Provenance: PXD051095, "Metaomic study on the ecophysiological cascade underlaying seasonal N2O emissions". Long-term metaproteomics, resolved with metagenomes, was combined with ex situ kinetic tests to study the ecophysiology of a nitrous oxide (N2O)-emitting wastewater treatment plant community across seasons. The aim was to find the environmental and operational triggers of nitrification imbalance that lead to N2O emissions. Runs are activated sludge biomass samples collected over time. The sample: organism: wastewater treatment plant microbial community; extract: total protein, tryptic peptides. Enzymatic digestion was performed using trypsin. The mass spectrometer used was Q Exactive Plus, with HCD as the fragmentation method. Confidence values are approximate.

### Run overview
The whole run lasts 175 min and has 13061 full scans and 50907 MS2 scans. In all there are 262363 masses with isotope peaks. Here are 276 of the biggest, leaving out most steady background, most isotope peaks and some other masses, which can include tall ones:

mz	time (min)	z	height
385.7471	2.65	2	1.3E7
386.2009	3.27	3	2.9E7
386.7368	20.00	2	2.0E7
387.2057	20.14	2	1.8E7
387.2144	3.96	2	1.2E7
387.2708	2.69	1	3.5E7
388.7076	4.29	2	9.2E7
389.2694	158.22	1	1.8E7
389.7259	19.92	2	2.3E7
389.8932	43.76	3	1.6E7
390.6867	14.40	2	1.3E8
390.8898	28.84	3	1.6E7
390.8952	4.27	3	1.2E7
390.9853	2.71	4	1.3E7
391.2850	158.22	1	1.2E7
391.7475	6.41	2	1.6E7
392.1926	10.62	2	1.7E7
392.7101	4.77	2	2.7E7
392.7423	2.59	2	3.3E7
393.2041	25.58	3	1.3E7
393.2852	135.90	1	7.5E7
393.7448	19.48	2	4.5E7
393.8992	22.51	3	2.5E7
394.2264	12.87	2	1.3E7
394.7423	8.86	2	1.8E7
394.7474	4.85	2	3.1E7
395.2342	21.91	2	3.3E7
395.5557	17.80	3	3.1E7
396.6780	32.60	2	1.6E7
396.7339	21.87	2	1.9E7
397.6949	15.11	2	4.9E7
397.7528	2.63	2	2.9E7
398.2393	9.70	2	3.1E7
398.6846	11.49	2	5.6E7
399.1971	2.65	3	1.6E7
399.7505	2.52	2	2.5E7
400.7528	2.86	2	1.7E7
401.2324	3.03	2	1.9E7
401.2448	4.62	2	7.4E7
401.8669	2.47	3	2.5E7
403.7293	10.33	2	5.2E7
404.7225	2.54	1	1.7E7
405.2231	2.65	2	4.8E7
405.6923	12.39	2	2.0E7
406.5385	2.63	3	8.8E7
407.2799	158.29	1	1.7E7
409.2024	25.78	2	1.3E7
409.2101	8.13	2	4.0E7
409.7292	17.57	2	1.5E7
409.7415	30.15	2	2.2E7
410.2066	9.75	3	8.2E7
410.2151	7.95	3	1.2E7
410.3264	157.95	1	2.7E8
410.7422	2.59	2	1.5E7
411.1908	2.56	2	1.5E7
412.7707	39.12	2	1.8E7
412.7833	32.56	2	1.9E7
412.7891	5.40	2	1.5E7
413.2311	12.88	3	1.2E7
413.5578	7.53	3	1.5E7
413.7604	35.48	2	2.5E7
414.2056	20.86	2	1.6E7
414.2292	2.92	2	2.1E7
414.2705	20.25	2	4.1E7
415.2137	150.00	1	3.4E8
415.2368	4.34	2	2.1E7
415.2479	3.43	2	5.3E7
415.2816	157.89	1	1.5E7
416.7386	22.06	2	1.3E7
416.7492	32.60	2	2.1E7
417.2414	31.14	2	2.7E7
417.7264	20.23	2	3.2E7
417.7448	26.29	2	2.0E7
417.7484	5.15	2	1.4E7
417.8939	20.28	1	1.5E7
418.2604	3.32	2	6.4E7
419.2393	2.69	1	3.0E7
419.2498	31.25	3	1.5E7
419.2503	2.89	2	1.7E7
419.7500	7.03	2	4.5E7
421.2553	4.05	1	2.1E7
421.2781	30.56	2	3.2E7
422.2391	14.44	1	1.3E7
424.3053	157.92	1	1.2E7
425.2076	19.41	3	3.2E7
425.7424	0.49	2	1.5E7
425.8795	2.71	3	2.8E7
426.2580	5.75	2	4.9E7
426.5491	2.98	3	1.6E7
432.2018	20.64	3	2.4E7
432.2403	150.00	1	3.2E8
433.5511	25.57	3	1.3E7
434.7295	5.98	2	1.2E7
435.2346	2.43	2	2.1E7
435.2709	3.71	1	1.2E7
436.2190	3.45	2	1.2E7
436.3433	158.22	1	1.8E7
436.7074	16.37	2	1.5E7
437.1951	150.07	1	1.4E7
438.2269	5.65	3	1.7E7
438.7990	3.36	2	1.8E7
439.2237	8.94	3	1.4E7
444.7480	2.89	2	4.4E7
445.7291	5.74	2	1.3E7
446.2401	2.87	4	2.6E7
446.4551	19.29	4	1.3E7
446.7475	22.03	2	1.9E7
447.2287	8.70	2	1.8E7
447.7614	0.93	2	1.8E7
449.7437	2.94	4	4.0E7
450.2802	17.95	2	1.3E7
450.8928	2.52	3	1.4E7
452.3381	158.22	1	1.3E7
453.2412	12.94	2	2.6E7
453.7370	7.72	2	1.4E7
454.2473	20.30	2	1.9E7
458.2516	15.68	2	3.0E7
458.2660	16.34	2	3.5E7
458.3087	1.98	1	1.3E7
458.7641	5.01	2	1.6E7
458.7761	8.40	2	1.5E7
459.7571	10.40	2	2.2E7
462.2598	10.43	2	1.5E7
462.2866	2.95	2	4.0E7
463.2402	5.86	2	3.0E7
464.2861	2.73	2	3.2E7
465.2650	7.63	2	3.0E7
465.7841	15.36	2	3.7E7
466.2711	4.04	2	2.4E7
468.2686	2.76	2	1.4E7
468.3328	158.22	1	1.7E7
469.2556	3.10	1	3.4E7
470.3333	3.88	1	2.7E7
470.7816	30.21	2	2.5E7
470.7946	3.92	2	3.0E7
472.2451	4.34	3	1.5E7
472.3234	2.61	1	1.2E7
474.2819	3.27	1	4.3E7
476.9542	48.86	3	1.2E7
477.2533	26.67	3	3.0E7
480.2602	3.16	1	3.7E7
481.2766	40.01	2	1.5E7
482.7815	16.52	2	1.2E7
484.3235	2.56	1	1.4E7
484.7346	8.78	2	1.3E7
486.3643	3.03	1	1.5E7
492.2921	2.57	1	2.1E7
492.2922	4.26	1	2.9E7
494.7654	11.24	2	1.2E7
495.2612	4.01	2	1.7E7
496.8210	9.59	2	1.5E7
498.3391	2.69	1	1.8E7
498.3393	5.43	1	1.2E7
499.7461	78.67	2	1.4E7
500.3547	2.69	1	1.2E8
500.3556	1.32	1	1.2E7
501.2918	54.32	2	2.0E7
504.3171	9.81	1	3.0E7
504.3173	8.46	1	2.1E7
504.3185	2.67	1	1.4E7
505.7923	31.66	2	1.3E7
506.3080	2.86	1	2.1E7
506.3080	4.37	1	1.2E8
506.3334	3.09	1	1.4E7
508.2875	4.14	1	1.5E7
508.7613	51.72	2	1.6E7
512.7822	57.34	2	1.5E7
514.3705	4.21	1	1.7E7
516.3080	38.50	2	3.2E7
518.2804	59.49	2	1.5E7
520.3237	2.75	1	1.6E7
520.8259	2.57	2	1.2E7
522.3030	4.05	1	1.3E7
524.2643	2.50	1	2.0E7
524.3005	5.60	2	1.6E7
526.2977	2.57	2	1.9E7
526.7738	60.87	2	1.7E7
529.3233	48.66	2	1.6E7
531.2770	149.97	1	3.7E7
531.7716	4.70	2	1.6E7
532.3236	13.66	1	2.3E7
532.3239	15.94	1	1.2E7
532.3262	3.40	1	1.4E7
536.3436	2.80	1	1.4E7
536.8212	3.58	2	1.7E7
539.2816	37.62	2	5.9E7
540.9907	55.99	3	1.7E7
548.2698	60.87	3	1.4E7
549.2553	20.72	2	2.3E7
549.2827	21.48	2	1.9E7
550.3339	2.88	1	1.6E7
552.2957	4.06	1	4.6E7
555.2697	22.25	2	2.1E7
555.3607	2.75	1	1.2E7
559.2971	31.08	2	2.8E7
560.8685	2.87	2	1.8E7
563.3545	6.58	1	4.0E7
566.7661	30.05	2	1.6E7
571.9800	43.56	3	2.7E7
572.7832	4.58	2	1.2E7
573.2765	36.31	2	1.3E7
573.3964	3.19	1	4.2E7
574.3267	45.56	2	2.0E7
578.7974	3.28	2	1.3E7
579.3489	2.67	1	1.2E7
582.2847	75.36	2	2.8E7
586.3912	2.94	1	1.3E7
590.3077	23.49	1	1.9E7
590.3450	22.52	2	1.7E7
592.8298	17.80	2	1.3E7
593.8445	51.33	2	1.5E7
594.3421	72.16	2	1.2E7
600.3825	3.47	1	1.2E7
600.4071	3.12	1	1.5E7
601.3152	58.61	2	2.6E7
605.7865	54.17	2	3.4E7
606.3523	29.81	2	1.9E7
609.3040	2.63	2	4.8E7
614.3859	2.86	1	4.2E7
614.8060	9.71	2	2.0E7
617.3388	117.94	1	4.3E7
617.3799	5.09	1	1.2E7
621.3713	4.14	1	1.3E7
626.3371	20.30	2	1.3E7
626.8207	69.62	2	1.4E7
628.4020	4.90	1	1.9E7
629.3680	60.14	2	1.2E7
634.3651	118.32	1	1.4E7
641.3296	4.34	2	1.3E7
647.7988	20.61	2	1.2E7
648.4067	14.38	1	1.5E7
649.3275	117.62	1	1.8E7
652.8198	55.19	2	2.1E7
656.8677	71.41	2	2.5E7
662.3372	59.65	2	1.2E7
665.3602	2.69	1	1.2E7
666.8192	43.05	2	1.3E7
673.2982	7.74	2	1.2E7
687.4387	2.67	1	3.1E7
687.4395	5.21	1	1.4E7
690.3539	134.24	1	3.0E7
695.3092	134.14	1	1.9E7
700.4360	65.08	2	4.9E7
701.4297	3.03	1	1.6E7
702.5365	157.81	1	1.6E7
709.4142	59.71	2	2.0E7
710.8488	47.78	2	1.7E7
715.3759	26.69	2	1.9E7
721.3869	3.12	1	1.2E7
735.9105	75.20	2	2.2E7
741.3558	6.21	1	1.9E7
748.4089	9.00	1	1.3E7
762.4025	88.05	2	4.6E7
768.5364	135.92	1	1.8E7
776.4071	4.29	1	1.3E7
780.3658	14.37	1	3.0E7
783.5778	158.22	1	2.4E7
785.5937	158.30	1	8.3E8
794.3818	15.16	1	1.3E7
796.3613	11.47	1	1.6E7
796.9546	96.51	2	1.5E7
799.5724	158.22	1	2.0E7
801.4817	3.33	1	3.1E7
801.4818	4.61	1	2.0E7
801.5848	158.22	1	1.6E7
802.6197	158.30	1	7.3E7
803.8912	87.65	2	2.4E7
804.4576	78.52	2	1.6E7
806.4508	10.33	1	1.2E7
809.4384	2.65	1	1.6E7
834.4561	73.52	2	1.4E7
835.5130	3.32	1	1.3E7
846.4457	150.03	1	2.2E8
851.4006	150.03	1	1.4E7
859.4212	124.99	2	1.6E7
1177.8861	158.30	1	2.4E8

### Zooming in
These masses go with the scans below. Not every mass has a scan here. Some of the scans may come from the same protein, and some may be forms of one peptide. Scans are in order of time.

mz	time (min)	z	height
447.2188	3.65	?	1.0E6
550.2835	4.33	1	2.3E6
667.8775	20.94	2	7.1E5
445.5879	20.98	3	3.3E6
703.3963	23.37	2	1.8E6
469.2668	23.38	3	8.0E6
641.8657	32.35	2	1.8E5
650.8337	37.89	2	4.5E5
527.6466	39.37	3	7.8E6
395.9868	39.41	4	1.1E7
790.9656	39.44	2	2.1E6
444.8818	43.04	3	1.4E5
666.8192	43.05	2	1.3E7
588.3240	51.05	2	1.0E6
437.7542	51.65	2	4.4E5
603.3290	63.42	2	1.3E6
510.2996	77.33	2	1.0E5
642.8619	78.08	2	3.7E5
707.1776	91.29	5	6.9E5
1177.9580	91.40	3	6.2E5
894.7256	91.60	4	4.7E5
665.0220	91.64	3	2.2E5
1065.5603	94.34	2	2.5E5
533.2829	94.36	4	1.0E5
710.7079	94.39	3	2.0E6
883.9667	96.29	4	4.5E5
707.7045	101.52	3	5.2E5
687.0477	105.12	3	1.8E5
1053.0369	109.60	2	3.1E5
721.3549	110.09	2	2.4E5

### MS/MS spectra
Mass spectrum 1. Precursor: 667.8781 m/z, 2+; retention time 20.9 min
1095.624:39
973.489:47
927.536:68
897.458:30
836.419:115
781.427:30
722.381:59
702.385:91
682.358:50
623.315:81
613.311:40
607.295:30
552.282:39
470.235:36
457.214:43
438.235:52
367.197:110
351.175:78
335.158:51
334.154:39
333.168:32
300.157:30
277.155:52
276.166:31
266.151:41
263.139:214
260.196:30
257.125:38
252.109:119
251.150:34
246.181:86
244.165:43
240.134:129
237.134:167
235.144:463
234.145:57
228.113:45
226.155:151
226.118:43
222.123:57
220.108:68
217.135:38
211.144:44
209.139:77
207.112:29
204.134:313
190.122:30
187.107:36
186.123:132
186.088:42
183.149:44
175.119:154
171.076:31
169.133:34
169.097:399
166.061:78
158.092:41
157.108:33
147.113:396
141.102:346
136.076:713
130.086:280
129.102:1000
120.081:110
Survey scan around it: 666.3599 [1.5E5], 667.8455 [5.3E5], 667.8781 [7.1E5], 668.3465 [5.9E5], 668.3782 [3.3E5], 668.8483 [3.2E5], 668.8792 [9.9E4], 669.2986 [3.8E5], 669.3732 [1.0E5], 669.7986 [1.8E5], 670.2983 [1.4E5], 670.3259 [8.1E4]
Interpreted peaks:
129.102  y_1-H2O+
130.086  y_1-NH3+
141.102  a_2+
147.113  y_1+
169.097  b_2+
222.123  b_3-H2O+
240.134  b_3+
246.181  y_2+
266.151  PAP internal
457.214  PEMV internal
682.358  PKPEMV internal
702.385  y_6+
927.536  y_8+
973.489  b_10-NH3+
1095.624  y_10+
Peptide matches:
1. APAPAPKPEMVVK (confidence 99%)
From: Leucine-, isoleucine-, valine-, threonine-, and alanine-binding protein (braC_3, A0A080LRC0, Candidatus Accumulibacter)

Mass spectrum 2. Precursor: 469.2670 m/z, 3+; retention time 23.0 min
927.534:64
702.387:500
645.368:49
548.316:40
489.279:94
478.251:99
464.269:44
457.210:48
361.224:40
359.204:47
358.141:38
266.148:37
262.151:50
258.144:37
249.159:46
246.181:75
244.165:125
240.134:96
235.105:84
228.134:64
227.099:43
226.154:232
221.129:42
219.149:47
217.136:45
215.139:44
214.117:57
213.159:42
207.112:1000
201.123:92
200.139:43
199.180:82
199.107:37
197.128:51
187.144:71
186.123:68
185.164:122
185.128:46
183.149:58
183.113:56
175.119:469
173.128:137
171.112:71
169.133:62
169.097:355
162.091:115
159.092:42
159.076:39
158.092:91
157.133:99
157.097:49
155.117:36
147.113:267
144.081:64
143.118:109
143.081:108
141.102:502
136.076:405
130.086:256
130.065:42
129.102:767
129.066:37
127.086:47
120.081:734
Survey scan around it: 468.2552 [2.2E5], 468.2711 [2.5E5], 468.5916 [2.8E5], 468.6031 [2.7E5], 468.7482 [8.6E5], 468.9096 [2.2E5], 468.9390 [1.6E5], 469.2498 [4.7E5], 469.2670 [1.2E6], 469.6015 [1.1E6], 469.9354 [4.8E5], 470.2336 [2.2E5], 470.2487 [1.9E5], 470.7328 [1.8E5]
Compared with scan 1, this peptide measures about 71.04 Da heavier. Shared peaks include scan 1's y_1+, y_2+, y_6+ and y_8+. Shifted by that mass: scan 1's b_2+ to 240.134 (b_3+ here).
Interpreted peaks:
129.102  y_1-H2O+
130.086  y_1-NH3+
143.081  b_2+
147.113  y_1+
173.128  y_3++
240.134  b_3+
246.181  y_2+
464.269  y_8++
548.316  y_10++
702.387  y_6+
927.534  y_8+
Peptide matches:
1. AAPAPAPKPEMVVK (confidence 99%)
From: Leucine-, isoleucine-, valine-, threonine-, and alanine-binding protein (braC_3, A0A080LRC0, Candidatus Accumulibacter)

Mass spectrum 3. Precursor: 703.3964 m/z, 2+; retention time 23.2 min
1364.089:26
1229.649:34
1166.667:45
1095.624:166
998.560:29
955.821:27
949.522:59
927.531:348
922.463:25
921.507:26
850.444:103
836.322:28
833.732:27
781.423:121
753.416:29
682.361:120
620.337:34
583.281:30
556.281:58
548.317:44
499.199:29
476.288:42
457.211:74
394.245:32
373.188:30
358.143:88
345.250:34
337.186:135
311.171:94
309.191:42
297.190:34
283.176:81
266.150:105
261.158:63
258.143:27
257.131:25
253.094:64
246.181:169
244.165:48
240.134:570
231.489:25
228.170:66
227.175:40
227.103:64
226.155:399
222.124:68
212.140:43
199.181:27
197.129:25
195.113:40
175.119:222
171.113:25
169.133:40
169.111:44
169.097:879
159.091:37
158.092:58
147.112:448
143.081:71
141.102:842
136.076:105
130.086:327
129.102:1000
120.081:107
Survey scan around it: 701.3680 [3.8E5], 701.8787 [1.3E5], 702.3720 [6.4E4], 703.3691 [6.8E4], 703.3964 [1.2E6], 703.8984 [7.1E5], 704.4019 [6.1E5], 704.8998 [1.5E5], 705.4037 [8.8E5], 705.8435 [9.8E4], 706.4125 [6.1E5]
The same neutral mass as scan 2, at another charge and at about the same time. Shared peaks include scan 2's b_2+, b_3+, y_1+, y_2+, y_8+ and y_10++.
Interpreted peaks:
129.102  y_1-H2O+
130.086  y_1-NH3+
143.081  b_2+
147.112  y_1+
212.140  a_3+
222.124  b_3-H2O+
228.170  y_2-H2O+
240.134  b_3+
246.181  y_2+
266.150  PAP internal
283.176  a_4+
297.190  APK internal
311.171  b_4+
337.186  APAP internal
345.250  y_3+
358.143  PEM internal
394.245  PAPK internal
457.211  PEMV internal
476.288  y_4+
548.317  y_10++
556.281  PEMVV internal
620.337  PAPKPE internal
682.361  PKPEMV internal
927.531  y_8+
998.560  y_9+
1095.624  y_10+
1166.667  y_11+
Peptide matches:
1. AAPAPAPKPEMVVK (confidence 99%)
From: Leucine-, isoleucine-, valine-, threonine-, and alanine-binding protein (braC_3, A0A080LRC0, Candidatus Accumulibacter)

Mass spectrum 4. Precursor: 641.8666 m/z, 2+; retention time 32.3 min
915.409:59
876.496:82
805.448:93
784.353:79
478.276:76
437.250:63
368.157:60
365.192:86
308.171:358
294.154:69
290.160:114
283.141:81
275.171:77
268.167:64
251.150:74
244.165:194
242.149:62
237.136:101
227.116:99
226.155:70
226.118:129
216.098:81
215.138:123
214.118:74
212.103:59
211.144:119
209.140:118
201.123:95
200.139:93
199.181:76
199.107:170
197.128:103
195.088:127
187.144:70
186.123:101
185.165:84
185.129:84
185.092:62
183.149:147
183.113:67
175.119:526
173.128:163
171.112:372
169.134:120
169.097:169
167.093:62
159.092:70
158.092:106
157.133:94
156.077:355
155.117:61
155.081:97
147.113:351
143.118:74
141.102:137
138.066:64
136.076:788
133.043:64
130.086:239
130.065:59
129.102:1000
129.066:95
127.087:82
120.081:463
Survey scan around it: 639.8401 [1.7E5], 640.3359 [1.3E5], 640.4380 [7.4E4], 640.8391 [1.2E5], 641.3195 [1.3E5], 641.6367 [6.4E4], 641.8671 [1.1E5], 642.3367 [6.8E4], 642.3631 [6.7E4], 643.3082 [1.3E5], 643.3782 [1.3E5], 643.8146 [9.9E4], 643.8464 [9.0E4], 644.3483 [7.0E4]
Interpreted peaks:
138.066  y_1-H2O+
143.118  a_2+
156.077  y_1+
171.112  b_2+
227.116  y_2+
290.160  b_3-H2O+
308.171  b_3+
437.250  y_4+
478.276  b_5+
805.448  y_8+
876.496  y_9+
Peptide matches:
1. IGHVAPLTGPIAH (confidence 99%)
From: Leucine-, isoleucine-, valine-, threonine-, and alanine-binding protein (braC_3, A0A080LRC0, Candidatus Accumulibacter)

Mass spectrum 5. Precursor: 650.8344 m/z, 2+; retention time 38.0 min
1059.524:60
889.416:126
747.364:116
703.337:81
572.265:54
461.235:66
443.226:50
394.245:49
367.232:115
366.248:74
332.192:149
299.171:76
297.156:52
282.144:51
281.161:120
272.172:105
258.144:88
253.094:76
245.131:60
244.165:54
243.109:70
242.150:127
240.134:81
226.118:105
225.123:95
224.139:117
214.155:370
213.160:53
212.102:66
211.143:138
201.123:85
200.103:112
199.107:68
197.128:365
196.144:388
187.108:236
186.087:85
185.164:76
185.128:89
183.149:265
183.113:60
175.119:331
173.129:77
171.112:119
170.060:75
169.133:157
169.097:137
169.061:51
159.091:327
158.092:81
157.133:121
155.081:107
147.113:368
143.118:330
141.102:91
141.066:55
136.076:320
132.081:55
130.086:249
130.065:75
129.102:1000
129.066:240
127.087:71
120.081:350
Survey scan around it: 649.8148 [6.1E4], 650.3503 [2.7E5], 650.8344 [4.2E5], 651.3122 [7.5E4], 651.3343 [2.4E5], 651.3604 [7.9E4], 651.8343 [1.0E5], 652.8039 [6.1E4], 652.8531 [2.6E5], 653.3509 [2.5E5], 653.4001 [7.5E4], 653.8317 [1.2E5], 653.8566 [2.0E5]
Interpreted peaks:
129.102  y_1-H2O+
130.086  y_1-NH3+
147.113  y_1+
159.091  imm(W)
214.155  a_2+
224.139  b_2-H2O+
225.123  b_2-NH3+
242.150  b_2+
258.144  y_2-NH3+
281.161  b_3-H2O+
282.144  b_3-NH3+
299.171  b_3+
332.192  y_3+
394.245  b_4-H2O+
443.226  y_4-H2O+
461.235  y_4+
572.265  y_5-NH3+
703.337  y_6+
889.416  y_7+
1059.524  y_9+
Peptide matches:
1. QIGIWNQEGQK (confidence 99%)
From: Pyruvate dehydrogenase E1 component (ACCUM_3067, A0A5S4EPV7, Candidatus Accumulibacter)

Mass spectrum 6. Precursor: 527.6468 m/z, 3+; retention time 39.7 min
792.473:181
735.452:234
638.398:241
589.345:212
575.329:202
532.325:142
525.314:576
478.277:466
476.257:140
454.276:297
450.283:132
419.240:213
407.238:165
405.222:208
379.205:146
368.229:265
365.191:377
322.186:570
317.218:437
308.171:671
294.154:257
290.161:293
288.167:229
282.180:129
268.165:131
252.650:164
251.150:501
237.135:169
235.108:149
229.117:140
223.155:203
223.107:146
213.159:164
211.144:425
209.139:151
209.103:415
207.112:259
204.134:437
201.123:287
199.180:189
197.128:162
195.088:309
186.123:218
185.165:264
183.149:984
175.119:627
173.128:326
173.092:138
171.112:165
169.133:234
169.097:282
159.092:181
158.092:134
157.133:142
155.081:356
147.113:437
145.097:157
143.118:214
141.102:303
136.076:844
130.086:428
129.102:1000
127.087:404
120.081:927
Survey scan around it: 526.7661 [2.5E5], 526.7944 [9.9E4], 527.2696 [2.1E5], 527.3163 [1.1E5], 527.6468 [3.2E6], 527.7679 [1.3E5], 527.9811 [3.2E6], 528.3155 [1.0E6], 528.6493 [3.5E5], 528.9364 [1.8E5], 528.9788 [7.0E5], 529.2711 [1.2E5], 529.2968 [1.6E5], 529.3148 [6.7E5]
Against scan 4, this peptide measures about 298.20 Da heavier. The peaks in common include that scan's b_2+, b_3+ and b_5+. Moved by the same mass: that scan's y_1+ to 454.276 (y_4+ here), y_2+ to 525.314 (y_5+ here), y_4+ to 735.452 (y_7+ here).
Interpreted peaks:
129.102  y_1-H2O+
130.086  y_1-NH3+
143.118  a_2+
147.113  y_1+
171.112  b_2+
186.123  y_2-H2O+
204.134  y_2+
268.165  VAP internal
282.180  APL internal
288.167  b_6++
290.161  b_3-H2O+
294.154  GHV internal
308.171  b_3+
317.218  y_3+
322.186  IAH internal
365.191  GHVA internal
368.229  y_7++
379.205  AHLG internal
405.222  HVAP internal
407.238  b_4+
419.240  PIAH internal
450.283  a_5+
454.276  y_4+
478.277  b_5+
525.314  y_5+
532.325  PIAHL internal
575.329  b_6+
589.345  PIAHLG internal
638.398  y_6+
735.452  y_7+
792.473  y_8+
Peptide matches:
1. IGHVAPLTGPIAHLGK (confidence 99%)
From: Leucine-, isoleucine-, valine-, threonine-, and alanine-binding protein (braC_3, A0A080LRC0, Candidatus Accumulibacter)

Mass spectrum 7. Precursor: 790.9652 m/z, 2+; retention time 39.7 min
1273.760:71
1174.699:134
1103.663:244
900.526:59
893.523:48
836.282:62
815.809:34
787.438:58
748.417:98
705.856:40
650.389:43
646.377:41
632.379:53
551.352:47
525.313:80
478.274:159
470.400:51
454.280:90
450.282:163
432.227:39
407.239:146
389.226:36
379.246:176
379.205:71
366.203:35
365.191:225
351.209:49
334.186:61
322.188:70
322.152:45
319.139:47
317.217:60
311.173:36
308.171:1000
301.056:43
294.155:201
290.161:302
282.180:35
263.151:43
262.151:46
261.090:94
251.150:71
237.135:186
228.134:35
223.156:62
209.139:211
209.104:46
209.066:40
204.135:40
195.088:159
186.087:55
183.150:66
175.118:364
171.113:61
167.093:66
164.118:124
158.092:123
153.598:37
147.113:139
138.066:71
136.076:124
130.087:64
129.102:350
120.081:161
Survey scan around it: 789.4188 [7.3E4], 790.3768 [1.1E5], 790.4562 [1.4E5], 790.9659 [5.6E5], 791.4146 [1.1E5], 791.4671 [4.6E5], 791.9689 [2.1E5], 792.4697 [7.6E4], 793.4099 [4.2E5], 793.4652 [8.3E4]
The same neutral mass as scan 6, in a different charge state and at about the same time. Recurring here: scan 6's b_3+, b_4+, b_5+, y_1+, y_2+, y_3+, y_4+ and y_5+.
Interpreted peaks:
129.102  y_1-H2O+
130.087  y_1-NH3+
147.113  y_1+
171.113  b_2+
204.135  y_2+
282.180  APL internal
290.161  b_3-H2O+
294.155  GHV internal
308.171  b_3+
317.217  y_3+
322.188  IAH internal
365.191  GHVA internal
379.246  a_4+
389.226  b_4-H2O+
407.239  b_4+
450.282  a_5+
454.280  y_4+
478.274  b_5+
525.313  y_5+
893.523  y_9+
1103.663  y_11+
1174.699  y_12+
1273.760  y_13+
Peptide matches:
1. IGHVAPLTGPIAHLGK (confidence 99%)
From: Leucine-, isoleucine-, valine-, threonine-, and alanine-binding protein (braC_3, A0A080LRC0, Candidatus Accumulibacter)

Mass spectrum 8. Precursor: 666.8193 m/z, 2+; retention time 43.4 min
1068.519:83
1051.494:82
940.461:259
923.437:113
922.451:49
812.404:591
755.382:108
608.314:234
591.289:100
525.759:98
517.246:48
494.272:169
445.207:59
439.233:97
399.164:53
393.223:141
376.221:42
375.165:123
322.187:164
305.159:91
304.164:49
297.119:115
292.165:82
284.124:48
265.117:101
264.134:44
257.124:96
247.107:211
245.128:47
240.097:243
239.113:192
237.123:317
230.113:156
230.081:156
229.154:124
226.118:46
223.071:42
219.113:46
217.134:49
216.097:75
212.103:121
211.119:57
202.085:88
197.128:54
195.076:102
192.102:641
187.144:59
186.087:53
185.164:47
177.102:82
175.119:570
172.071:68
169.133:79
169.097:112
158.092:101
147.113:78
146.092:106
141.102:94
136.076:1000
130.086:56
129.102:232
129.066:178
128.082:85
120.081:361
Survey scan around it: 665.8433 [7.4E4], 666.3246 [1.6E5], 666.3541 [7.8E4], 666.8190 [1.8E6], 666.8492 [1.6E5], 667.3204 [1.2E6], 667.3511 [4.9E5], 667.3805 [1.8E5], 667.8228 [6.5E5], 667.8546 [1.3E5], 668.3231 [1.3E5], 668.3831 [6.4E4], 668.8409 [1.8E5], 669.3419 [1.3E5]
Interpreted peaks:
120.081  imm(F)
136.076  imm(Y)
158.092  y_1-NH3+
175.119  y_1+
186.087  QG internal
212.103  TQ-H2O internal
216.097  NT internal
219.113  AF internal
230.113  TQ internal
237.123  a_2+
247.107  b_2-H2O+
257.124  QQ internal
265.117  b_2+
305.159  y_2-NH3+
322.187  y_2+
375.165  b_3-H2O+
393.223  y_3+
494.272  y_4+
525.759  y_9-H2O++
591.289  y_5-NH3+
608.314  y_5+
755.382  y_6+
812.404  y_7+
922.451  y_8-H2O+
923.437  y_8-NH3+
940.461  y_8+
1051.494  y_9-NH3+
1068.519  y_9+
Peptide matches:
1. YTQQGFNTAFR (confidence 99%)
From: Leucine-, isoleucine-, valine-, threonine-, and alanine-binding protein (braC_3, A0A080LRC0, Candidatus Accumulibacter)

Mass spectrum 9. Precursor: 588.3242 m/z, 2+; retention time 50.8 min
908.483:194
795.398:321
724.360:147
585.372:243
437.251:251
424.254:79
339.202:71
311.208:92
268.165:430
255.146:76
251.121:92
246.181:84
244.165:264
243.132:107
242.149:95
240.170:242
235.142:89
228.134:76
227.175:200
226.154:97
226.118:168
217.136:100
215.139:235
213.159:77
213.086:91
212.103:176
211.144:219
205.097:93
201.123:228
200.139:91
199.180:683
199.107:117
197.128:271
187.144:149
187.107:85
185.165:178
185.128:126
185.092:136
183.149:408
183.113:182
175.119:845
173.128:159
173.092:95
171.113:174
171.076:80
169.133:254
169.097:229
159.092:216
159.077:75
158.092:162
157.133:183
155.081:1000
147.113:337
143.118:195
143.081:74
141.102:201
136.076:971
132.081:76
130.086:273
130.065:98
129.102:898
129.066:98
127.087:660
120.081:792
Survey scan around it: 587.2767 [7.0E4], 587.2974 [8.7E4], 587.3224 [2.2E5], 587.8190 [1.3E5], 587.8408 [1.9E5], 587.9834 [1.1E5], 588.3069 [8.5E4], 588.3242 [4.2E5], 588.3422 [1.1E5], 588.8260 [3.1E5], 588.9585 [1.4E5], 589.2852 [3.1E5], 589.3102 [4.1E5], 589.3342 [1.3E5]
Interpreted peaks:
127.087  a_2+
136.076  imm(Y)
155.081  b_2+
158.092  y_1-NH3+
175.119  y_1+
240.170  a_3+
268.165  b_3+
437.251  y_3+
724.360  y_6+
795.398  y_7+
908.483  y_8+
Peptide matches:
1. GPIIAATDYVR (confidence 99%)
From: Pyruvate dehydrogenase E1 component (ACCUM_3067, A0A5S4EPV7, Candidatus Accumulibacter)

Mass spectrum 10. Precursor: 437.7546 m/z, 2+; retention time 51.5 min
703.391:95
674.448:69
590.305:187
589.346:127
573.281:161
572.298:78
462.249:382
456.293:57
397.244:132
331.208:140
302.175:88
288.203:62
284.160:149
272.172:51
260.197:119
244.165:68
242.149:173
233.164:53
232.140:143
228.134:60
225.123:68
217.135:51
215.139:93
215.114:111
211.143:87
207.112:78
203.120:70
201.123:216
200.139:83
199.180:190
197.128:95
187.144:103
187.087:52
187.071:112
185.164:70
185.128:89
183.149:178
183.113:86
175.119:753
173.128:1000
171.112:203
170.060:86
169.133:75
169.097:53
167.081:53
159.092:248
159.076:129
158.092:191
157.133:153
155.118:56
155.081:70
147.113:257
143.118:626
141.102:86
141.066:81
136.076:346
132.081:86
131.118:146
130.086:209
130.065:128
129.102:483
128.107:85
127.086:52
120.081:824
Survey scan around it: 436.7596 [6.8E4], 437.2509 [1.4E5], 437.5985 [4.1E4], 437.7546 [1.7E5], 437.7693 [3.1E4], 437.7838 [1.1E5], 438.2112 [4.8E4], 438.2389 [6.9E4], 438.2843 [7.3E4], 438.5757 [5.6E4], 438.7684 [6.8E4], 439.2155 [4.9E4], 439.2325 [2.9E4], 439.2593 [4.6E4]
Interpreted peaks:
143.118  a_2+
158.092  y_1-NH3+
171.112  b_2+
175.119  y_1+
215.114  y_2-NH3+
232.140  y_2+
331.208  y_3+
462.249  y_4+
573.281  y_5-NH3+
590.305  y_5+
703.391  y_6+
Peptide matches:
1. GLLQMVGR as its M+1 isotope (confidence 99%)
From: Small ribosomal subunit protein uS15 (rpsO, R4Z5Y4, Candidatus Neomicrothrix)

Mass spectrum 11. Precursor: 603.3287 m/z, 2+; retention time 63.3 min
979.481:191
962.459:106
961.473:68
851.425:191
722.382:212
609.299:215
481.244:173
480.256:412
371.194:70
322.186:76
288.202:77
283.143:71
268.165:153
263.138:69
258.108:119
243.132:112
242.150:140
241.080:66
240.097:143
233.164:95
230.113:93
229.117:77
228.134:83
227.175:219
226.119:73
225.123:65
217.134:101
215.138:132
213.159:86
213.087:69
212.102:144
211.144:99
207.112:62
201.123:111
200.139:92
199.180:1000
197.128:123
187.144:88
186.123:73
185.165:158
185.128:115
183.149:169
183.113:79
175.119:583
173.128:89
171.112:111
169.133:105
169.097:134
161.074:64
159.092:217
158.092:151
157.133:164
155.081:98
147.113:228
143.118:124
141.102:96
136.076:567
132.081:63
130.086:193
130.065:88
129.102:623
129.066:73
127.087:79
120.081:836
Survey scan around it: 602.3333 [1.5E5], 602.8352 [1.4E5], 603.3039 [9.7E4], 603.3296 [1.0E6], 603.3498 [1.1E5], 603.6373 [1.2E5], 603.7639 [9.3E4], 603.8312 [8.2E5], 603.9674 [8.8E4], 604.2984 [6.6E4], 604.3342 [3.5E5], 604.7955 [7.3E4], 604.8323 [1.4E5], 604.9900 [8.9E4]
Interpreted peaks:
120.081  imm(F)
158.092  y_1-NH3+
175.119  y_1+
199.180  a_2+
215.138  EL-CO internal
225.123  EL-H2O internal
227.175  b_2+
230.113  QE-CO internal
240.097  QE-H2O internal
242.150  IQ internal
243.132  EL internal
258.108  QE internal
322.186  y_2+
371.194  IQE internal
480.256  y_4+
481.244  y_8-H2O++
609.299  y_5+
722.382  y_6+
851.425  y_7+
961.473  y_8-H2O+
962.459  y_8-NH3+
979.481  y_8+
Peptide matches:
1. IIQELEGTFR (confidence 99%)
From: Pyruvate dehydrogenase E1 component (ACCUM_3067, A0A5S4EPV7, Candidatus Accumulibacter)

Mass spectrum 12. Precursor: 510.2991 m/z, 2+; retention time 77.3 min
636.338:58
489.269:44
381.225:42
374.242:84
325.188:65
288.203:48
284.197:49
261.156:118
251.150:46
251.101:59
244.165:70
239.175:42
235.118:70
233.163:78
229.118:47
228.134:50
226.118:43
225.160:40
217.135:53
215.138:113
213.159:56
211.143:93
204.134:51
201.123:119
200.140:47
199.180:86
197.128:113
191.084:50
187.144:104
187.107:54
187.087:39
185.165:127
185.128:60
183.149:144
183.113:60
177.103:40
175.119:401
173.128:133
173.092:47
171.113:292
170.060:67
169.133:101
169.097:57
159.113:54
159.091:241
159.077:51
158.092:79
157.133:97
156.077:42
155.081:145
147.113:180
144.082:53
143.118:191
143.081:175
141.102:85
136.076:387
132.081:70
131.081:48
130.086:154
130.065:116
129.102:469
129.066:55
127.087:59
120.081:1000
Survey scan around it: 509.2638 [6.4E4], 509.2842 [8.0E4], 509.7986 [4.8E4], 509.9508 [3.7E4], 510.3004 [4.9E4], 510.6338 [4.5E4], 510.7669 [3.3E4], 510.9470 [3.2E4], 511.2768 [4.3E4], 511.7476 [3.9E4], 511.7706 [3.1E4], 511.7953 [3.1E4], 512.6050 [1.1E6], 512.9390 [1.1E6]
Interpreted peaks:
120.081  imm(F)
129.102  y_1-H2O+
130.086  y_1-NH3+
143.118  a_2+
147.113  y_1+
171.113  b_2+
187.107  y_2-NH3+
204.134  y_2+
228.134  IGG internal
261.156  y_3+
284.197  b_3+
374.242  y_4+
489.269  y_5+
636.338  y_6+
Peptide matches:
1. IGLVFDIGGK as its M+1 isotope (confidence 99%)
From: Basic membrane lipoprotein (BN381_20089, R4YY74, Candidatus Neomicrothrix)

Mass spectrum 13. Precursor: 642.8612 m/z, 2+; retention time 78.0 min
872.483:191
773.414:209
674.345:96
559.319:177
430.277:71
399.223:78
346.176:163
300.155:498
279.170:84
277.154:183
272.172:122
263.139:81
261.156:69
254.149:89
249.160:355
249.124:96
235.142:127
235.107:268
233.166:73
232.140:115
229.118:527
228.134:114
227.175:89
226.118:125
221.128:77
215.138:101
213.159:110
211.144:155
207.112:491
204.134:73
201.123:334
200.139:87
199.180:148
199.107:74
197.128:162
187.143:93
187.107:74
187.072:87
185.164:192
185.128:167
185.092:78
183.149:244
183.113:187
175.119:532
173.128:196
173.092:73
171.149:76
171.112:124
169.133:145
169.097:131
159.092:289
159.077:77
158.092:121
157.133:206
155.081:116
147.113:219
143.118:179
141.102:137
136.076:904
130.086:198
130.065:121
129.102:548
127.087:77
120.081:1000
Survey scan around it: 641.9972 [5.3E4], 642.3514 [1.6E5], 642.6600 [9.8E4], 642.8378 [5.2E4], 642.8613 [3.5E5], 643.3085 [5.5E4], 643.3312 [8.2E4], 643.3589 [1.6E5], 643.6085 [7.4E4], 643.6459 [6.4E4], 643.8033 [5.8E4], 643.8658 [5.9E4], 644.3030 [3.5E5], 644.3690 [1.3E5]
Interpreted peaks:
158.092  y_1-NH3+
175.119  y_1+
201.123  a_2+
229.118  b_2+
232.140  y_2+
300.155  b_3+
399.223  DALV internal
430.277  y_4+
559.319  y_5+
674.345  y_6+
773.414  y_7+
872.483  y_8+
Peptide matches:
1. LDALVVDEVVGR (confidence 99%)
From: Sulfate starvation-induced protein 7 (fliY_3, A0A080LVQ6, Candidatus Accumulibacter)

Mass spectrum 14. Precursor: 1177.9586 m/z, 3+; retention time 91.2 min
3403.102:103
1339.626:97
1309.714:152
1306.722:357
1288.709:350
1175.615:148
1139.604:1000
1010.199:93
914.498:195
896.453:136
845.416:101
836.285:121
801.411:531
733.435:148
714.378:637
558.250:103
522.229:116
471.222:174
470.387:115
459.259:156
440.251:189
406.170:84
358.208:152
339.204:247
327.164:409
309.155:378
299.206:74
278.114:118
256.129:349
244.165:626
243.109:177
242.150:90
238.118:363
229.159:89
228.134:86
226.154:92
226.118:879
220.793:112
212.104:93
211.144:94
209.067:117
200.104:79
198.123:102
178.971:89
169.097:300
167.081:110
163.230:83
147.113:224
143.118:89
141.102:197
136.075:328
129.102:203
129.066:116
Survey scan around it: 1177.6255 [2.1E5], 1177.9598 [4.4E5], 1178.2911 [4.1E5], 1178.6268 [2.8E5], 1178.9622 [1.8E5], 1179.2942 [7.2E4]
Interpreted peaks:
129.066  AG internal
129.102  y_1-H2O+
136.075  imm(Y)
141.102  PA-CO internal
143.118  a_2+
147.113  y_1+
169.097  PA internal
198.123  PQ-CO internal
200.104  QA internal
211.144  IP internal
212.104  NP internal
226.118  PQ internal
226.154  y_2-H2O+
228.134  b_3+
238.118  PAS-H2O internal
242.150  QI internal
243.109  NQ internal
244.165  y_2+
256.129  PAS internal
278.114  YN internal
327.164  PASA internal
339.204  LPQ internal
358.208  y_3+
406.170  YNQ internal
440.251  PASAI internal
459.259  y_4+
471.222  PSATN internal
714.378  y_7+
733.435  b_8+
801.411  y_8+
914.498  y_9+
1139.604  y_11+
1175.615  b_13-H2O+
1288.709  b_14-H2O+
1306.722  b_14+
1309.714  y_13+
Peptide matches:
1. VAGVVGHLNSGTTIPASAIYNQAGLPQISPSATNPK as its M+1 isotope (confidence 85%)
2. VAGVVGHLNSGTTIPASAIYN(+0.98)QAGLPQISPSATNPK (confidence 5%)
A deamidated peptide is hard to tell from a heavier isotope of the unmodified one.
From: Leucine-, isoleucine-, valine-, threonine-, and alanine-binding protein (braC_3, A0A080LRC0, Candidatus Accumulibacter)

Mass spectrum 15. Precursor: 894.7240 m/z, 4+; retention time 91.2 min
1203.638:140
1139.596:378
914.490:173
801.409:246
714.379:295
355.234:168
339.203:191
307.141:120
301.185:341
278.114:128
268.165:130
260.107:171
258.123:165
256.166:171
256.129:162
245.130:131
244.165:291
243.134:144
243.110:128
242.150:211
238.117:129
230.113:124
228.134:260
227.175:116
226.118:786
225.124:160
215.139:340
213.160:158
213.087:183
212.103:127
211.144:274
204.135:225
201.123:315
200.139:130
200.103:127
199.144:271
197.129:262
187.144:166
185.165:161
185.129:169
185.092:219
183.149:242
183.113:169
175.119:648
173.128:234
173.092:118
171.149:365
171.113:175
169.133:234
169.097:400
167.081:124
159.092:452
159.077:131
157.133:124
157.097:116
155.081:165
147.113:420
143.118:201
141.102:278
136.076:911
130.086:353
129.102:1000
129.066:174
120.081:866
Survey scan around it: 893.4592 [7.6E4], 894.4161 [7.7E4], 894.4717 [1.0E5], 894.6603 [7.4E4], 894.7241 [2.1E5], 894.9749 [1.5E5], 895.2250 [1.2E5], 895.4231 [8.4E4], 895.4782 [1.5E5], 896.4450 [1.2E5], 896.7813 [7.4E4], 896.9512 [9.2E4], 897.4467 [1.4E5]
Interpreted peaks:
129.102  y_1-H2O+
130.086  y_1-NH3+
136.076  imm(Y)
147.113  y_1+
171.149  a_2+
199.144  b_2+
238.117  PAS-H2O internal
242.150  AGL internal
244.165  y_2+
256.129  PAS internal
256.166  b_3+
268.165  GLP internal
339.203  LPQ internal
355.234  b_4+
714.379  y_7+
801.409  y_8+
914.490  y_9+
1139.596  y_11+
1203.638  b_13-H2O+
Peptide matches:
1. VVGVVGHLNSGTTIPASSIYNQAGLPQISPSATNPK as its M+1 isotope (confidence 40%)
2. VVGVVGHLNSGTTIPASSIYN(+0.98)QAGLPQISPSATNPK (confidence 30%)
3. VVGVVGHLNSGTTIPASSIYNQ(+0.98)AGLPQISPSATNPK (confidence 10%)
4. VVGVVGHLN(+0.98)SGTTIPASSIYNQAGLPQISPSATNPK (confidence 5%)
A deamidated peptide is hard to tell from a heavier isotope of the unmodified one.
From: a variant or close relative of Leucine-, isoleucine-, valine-, threonine-, and alanine-binding protein (braC_3, A0A080LRC0, Candidatus Accumulibacter)

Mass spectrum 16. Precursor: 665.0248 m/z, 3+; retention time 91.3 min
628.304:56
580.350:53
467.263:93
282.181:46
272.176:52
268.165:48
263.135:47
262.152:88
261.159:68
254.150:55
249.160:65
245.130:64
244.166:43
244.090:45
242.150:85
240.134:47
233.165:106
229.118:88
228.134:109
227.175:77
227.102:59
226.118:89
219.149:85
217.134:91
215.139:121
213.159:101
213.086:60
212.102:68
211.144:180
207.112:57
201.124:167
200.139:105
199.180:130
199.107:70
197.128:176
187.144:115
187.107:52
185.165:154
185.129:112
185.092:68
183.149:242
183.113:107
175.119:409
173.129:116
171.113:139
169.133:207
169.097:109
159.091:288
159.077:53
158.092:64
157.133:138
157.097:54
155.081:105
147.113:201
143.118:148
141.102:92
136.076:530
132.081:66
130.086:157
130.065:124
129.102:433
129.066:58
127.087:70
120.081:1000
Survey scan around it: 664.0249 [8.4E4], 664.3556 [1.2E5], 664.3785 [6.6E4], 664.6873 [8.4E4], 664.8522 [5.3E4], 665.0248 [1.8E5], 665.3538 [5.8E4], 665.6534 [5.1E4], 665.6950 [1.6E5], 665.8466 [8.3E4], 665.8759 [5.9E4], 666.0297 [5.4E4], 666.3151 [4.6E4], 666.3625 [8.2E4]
Interpreted peaks: no assignments
Peptide matches: not identified

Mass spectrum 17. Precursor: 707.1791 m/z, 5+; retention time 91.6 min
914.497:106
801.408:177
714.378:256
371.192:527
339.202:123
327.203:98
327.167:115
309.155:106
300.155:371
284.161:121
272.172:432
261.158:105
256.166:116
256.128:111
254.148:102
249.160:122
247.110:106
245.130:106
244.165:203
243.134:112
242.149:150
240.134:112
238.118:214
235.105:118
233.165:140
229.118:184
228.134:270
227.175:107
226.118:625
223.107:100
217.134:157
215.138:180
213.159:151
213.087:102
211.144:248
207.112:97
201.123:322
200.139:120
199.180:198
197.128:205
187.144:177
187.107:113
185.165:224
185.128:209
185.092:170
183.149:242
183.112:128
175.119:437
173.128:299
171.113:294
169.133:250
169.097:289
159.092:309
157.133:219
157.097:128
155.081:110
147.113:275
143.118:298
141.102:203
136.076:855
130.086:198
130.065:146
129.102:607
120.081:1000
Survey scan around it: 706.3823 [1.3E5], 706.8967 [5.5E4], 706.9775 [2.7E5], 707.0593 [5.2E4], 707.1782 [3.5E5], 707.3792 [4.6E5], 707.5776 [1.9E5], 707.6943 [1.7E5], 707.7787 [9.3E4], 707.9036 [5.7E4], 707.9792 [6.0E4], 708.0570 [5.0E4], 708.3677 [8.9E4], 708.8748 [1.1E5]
Interpreted peaks:
129.102  y_1-H2O+
130.086  y_1-NH3+
136.076  imm(Y)
143.118  a_2+
147.113  y_1+
171.113  b_2+
200.139  a_3+
228.134  b_3+
238.118  PAS-H2O internal
242.149  AGL internal
244.165  y_2+
256.128  PAS internal
256.166  GVV internal
327.167  PASA internal
327.203  b_4+
339.202  LPQ internal
714.378  y_7+
801.408  y_8+
914.497  y_9+
Peptide matches:
1. VAGVVGHLNSGTTIPASAIYNQAGLPQISPSATNPK as its M+1 isotope (confidence 55%)
From: Leucine-, isoleucine-, valine-, threonine-, and alanine-binding protein (braC_3, A0A080LRC0, Candidatus Accumulibacter), if the peptide is right

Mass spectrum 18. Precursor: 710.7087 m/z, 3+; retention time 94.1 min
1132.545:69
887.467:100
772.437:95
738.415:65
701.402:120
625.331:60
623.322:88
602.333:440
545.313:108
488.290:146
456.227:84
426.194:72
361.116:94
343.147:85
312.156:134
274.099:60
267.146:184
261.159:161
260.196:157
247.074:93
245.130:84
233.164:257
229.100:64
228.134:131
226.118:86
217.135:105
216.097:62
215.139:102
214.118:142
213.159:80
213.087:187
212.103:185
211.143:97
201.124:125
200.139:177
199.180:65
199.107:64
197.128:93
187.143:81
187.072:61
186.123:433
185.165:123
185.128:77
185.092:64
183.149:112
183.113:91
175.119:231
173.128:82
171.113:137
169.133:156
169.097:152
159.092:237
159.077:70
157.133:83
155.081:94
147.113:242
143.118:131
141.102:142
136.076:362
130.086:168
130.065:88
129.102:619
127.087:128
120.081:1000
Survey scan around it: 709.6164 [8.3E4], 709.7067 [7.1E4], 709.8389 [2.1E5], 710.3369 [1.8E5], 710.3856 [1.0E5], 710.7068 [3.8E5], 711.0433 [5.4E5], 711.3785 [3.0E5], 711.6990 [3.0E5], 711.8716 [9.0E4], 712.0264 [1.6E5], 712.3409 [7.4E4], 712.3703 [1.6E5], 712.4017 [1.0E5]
Interpreted peaks:
120.081  imm(F)
129.102  y_1-H2O+
130.086  y_1-NH3+
147.113  y_1+
183.113  b_2-NH3+
200.139  b_2+
212.103  GGP internal
214.118  VGG internal
228.134  LGG internal
260.196  y_2+
312.156  PDV internal
361.116  GGMD internal
488.290  y_4+
545.313  y_5+
602.333  y_6+
623.322  y_13++
625.331  b_6+
701.402  y_7+
738.415  b_7+
772.437  y_8+
887.467  y_9+
1132.545  y_12+
Peptide matches:
1. AKNPDVIFLGGMDAVGGPMLK (confidence 99%)
From: a variant or close relative of Leucine-, isoleucine-, valine-, threonine-, and alanine-binding protein (braC_3, A0A080LRC0, Candidatus Accumulibacter)

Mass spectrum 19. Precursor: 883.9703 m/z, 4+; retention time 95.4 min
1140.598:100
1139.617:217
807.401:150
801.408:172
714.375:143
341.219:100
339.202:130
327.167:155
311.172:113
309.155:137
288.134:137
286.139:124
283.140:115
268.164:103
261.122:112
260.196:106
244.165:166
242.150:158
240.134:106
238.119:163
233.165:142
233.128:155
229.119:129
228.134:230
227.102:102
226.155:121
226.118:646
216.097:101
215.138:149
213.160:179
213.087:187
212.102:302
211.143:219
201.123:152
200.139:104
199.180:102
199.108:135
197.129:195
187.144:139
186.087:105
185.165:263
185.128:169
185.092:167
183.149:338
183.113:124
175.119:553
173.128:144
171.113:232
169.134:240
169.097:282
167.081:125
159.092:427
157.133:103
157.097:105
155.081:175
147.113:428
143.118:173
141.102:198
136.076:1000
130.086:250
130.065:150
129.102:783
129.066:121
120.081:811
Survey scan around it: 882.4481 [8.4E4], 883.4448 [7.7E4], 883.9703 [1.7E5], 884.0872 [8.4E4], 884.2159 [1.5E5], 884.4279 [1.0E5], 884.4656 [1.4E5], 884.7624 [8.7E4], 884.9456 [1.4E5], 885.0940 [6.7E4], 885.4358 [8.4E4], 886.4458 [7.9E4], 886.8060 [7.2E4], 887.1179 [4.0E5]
Interpreted peaks:
129.102  y_1-H2O+
130.086  y_1-NH3+
136.076  imm(Y)
143.118  a_2+
147.113  y_1+
171.113  b_2+
200.139  a_3+
226.155  y_2-H2O+
228.134  b_3+
242.150  AGL internal
244.165  y_2+
268.164  GLP internal
327.167  PASA internal
339.202  LPQ internal
714.375  y_7+
801.408  y_8+
Peptide matches:
1. VAGVVGHLNSGTTIPASAIYNQAGLPQISPSATNPK as its M+2 isotope (confidence 40%)
2. VAGVVGHLNSGTTIPASAIYN(+0.98)QAGLPQISPSATNPK as its M+1 isotope (confidence 10%)
3. VAGVVGHLN(+0.98)SGTTIPASAIYNQAGLPQISPSATNPK as its M+1 isotope (confidence 5%)
A deamidated peptide is hard to tell from a heavier isotope of the unmodified one.
From: Leucine-, isoleucine-, valine-, threonine-, and alanine-binding protein (braC_3, A0A080LRC0, Candidatus Accumulibacter), if the peptide is right

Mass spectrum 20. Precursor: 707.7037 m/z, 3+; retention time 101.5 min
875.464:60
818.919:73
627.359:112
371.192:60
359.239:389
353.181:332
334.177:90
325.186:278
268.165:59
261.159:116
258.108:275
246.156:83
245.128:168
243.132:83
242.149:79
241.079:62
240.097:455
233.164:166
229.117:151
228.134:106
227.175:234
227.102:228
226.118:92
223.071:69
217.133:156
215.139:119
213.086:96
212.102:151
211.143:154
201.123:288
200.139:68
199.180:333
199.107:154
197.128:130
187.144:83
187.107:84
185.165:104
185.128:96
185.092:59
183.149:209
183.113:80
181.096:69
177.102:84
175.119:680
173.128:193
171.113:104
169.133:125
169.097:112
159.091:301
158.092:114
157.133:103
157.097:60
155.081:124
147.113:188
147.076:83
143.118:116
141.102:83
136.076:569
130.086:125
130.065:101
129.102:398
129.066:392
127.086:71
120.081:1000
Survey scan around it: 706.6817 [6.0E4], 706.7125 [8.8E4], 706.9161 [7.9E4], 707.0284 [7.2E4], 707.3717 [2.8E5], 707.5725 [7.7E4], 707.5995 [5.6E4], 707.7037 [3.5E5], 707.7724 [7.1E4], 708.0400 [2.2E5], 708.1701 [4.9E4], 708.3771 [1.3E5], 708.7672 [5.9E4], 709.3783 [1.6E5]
Interpreted peaks:
120.081  imm(F)
136.076  imm(Y)
158.092  y_1-NH3+
175.119  y_1+
240.097  b_2-H2O+
241.079  b_2-NH3+
258.108  b_2+
353.181  b_3-H2O+
359.239  y_3+
371.192  b_3+
818.919  y_13++
875.464  y_14++
Peptide matches:
1. EQIIFPEIEYDRIDALR as its M+1 isotope (confidence 80%)
From: Large ribosomal subunit protein uL5 (rplE, A0A5S4EL01, Candidatus Accumulibacter), if the peptide is right

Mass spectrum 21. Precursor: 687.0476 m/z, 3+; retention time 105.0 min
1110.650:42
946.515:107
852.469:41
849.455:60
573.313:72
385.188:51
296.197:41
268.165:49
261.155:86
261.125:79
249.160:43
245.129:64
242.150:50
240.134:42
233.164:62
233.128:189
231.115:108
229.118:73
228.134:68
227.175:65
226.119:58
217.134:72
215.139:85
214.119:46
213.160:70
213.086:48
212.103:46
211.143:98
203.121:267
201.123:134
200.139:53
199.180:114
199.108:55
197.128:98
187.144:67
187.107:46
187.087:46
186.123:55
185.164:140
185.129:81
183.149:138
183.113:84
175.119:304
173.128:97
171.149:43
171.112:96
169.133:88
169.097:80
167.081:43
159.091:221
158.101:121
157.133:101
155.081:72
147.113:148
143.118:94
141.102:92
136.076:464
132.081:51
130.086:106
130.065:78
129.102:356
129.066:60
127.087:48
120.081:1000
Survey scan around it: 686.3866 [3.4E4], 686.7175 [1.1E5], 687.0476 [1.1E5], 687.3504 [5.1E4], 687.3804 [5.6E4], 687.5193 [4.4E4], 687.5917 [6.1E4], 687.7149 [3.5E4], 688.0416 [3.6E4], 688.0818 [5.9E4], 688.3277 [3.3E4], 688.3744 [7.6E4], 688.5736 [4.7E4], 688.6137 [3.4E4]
Interpreted peaks:
120.081  imm(F)
129.066  b_2+
136.076  imm(Y)
175.119  y_1+
573.313  y_5+
849.455  y_7+
852.469  b_8+
946.515  y_8+
Peptide matches:
1. AGFIVNHLLFPYLNNAVR as its M+1 isotope (confidence 60%)
2. GGVGKTTVTLGLAATAAMRGAR (confidence 5%)
More than one sequence is compatible with the scan.
From: Putative dehydrogenase (BN381_100132, R4YWD9, Candidatus Neomicrothrix), if the peptide is right

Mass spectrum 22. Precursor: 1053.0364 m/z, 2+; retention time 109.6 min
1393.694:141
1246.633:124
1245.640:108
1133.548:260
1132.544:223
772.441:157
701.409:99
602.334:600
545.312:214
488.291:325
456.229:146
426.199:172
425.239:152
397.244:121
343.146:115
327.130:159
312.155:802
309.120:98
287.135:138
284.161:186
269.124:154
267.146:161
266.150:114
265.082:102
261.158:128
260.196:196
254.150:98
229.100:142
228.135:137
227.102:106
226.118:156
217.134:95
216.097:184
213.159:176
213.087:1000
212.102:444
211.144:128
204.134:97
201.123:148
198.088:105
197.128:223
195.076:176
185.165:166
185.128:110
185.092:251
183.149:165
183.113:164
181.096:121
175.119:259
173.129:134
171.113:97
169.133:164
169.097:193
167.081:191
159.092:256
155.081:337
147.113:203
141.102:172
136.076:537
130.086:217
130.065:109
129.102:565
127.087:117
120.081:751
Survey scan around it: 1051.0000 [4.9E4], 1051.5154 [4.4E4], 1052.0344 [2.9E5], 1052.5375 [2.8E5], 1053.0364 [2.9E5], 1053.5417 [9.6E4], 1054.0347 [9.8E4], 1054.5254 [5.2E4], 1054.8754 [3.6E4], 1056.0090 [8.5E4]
Interpreted peaks:
120.081  imm(F)
129.102  y_1-H2O+
130.086  y_1-NH3+
147.113  y_1+
155.081  b_2-H2O+
212.102  GGP internal
228.135  LGG internal
260.196  y_2+
269.124  b_3-H2O+
287.135  b_3+
312.155  PDV internal
327.130  NPD internal
343.146  GGPM internal
425.239  PDVI internal
426.199  NPDV internal
488.291  y_4+
545.312  y_5+
602.334  y_6+
701.409  y_7+
772.441  y_8+
1132.544  y_12+
1133.548  y_12+ 13C
1245.640  y_13+
1246.633  y_13+ 13C
Peptide matches:
1. ATNPDVIFLGGMDAVGGPMLK as its M+2 isotope (confidence 99%)
From: a variant or close relative of Leucine-, isoleucine-, valine-, threonine-, and alanine-binding protein (braC_3, A0A080LRC0, Candidatus Accumulibacter)

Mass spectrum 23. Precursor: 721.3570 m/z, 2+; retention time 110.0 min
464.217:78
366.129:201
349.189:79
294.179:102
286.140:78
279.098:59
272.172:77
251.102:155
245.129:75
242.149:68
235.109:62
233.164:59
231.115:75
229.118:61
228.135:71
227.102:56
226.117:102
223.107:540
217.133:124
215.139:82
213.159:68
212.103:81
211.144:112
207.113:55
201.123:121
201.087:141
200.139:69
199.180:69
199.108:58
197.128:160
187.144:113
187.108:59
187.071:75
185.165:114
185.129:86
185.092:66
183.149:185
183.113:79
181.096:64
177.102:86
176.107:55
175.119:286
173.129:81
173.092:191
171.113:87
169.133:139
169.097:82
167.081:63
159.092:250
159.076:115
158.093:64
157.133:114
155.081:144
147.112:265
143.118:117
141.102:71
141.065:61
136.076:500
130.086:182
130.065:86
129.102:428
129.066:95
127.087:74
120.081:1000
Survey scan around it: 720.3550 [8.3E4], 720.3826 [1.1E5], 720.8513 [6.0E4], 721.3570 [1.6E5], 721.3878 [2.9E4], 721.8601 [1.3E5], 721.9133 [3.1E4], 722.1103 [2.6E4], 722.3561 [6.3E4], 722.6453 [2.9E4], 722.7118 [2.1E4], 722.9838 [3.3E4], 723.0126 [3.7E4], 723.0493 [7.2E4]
Interpreted peaks:
129.102  y_1-H2O+
130.086  y_1-NH3+
136.076  imm(Y)
147.112  y_1+
223.107  a_2+
251.102  b_2+
286.140  DAV internal
349.189  y_3+
366.129  b_3+
464.217  y_4+
Peptide matches:
1. SYDAVMVLVDAMK (confidence 55%)
From: a variant or close relative of Leucine-, isoleucine-, valine-, threonine-, and alanine-binding protein (braC_3, A0A080LRC0, Candidatus Accumulibacter), if the peptide is right

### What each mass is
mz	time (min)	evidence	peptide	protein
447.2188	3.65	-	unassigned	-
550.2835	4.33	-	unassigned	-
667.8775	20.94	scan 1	APAPAPKPEMVVK	Leucine-, isoleucine-, valine-, threonine-, and alanine-binding protein (A0A080LRC0)
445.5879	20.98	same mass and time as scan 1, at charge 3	APAPAPKPEMVVK	Leucine-, isoleucine-, valine-, threonine-, and alanine-binding protein (A0A080LRC0)
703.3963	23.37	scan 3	AAPAPAPKPEMVVK	Leucine-, isoleucine-, valine-, threonine-, and alanine-binding protein (A0A080LRC0)
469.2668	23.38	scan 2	AAPAPAPKPEMVVK	Leucine-, isoleucine-, valine-, threonine-, and alanine-binding protein (A0A080LRC0)
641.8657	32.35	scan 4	IGHVAPLTGPIAH	Leucine-, isoleucine-, valine-, threonine-, and alanine-binding protein (A0A080LRC0)
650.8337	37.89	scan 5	QIGIWNQEGQK	Pyruvate dehydrogenase E1 component (A0A5S4EPV7)
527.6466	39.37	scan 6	IGHVAPLTGPIAHLGK	Leucine-, isoleucine-, valine-, threonine-, and alanine-binding protein (A0A080LRC0)
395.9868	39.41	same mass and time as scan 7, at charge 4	IGHVAPLTGPIAHLGK	Leucine-, isoleucine-, valine-, threonine-, and alanine-binding protein (A0A080LRC0)
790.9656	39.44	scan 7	IGHVAPLTGPIAHLGK	Leucine-, isoleucine-, valine-, threonine-, and alanine-binding protein (A0A080LRC0)
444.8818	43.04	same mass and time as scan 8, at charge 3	YTQQGFNTAFR	Leucine-, isoleucine-, valine-, threonine-, and alanine-binding protein (A0A080LRC0)
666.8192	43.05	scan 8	YTQQGFNTAFR	Leucine-, isoleucine-, valine-, threonine-, and alanine-binding protein (A0A080LRC0)
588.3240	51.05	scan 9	GPIIAATDYVR	Pyruvate dehydrogenase E1 component (A0A5S4EPV7)
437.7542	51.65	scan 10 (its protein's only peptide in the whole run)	GLLQMVGR as its M+1 isotope	rpsO (rests on one peptide)
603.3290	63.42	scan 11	IIQELEGTFR	Pyruvate dehydrogenase E1 component (A0A5S4EPV7)
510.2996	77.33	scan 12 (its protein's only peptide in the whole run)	IGLVFDIGGK as its M+1 isotope	Basic membrane lipoprotein (R4YY74) (rests on one peptide)
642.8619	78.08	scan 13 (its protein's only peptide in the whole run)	LDALVVDEVVGR	Sulfate starvation-induced protein 7 (A0A080LVQ6) (rests on one peptide)
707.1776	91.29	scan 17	VAGVVGHLNSGTTIPASAIYNQAGLPQISPSATNPK as its M+1 isotope (uncertain)	Leucine-, isoleucine-, valine-, threonine-, and alanine-binding protein (A0A080LRC0), if the peptide is right
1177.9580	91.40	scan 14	VAGVVGHLNSGTTIPASAIYNQAGLPQISPSATNPK as its M+1 isotope	Leucine-, isoleucine-, valine-, threonine-, and alanine-binding protein (A0A080LRC0)
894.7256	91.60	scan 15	VVGVVGHLNSGTTIPASSIYNQAGLPQISPSATNPK as its M+1 isotope (uncertain)	a variant or close relative of Leucine-, isoleucine-, valine-, threonine-, and alanine-binding protein (A0A080LRC0)
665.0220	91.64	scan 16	unassigned	-
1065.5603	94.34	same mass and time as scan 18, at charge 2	AKNPDVIFLGGMDAVGGPMLK	a variant or close relative of Leucine-, isoleucine-, valine-, threonine-, and alanine-binding protein (A0A080LRC0)
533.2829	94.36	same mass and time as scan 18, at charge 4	AKNPDVIFLGGMDAVGGPMLK	a variant or close relative of Leucine-, isoleucine-, valine-, threonine-, and alanine-binding protein (A0A080LRC0)
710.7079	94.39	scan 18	AKNPDVIFLGGMDAVGGPMLK	a variant or close relative of Leucine-, isoleucine-, valine-, threonine-, and alanine-binding protein (A0A080LRC0)
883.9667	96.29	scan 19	VAGVVGHLNSGTTIPASAIYNQAGLPQISPSATNPK as its M+2 isotope (only a guess)	Leucine-, isoleucine-, valine-, threonine-, and alanine-binding protein (A0A080LRC0), if the peptide is right
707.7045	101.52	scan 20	EQIIFPEIEYDRIDALR as its M+1 isotope (uncertain)	rplE, if the peptide is right
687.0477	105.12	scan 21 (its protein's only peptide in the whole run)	AGFIVNHLLFPYLNNAVR as its M+1 isotope (uncertain)	Putative dehydrogenase (R4YWD9), if the peptide is right (rests on one peptide)
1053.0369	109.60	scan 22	ATNPDVIFLGGMDAVGGPMLK as its M+2 isotope	a variant or close relative of Leucine-, isoleucine-, valine-, threonine-, and alanine-binding protein (A0A080LRC0)
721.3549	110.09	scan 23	SYDAVMVLVDAMK (uncertain)	a variant or close relative of Leucine-, isoleucine-, valine-, threonine-, and alanine-binding protein (A0A080LRC0), if the peptide is right

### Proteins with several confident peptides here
- Scans 1, 2, 3, 4, 6, 7, 8, 14, 15, 18 and 22: 9 peptides of Leucine-, isoleucine-, valine-, threonine-, and alanine-binding protein (braC_3, A0A080LRC0, Candidatus Accumulibacter) or of its close relatives. Scans 17, 19 and 23 may belong here too.
- Scans 5, 9 and 11: 3 peptides of Pyruvate dehydrogenase E1 component (ACCUM_3067, A0A5S4EPV7, Candidatus Accumulibacter). These scans cover residues 280-289, 540-550 and 807-817 of its 897 residues.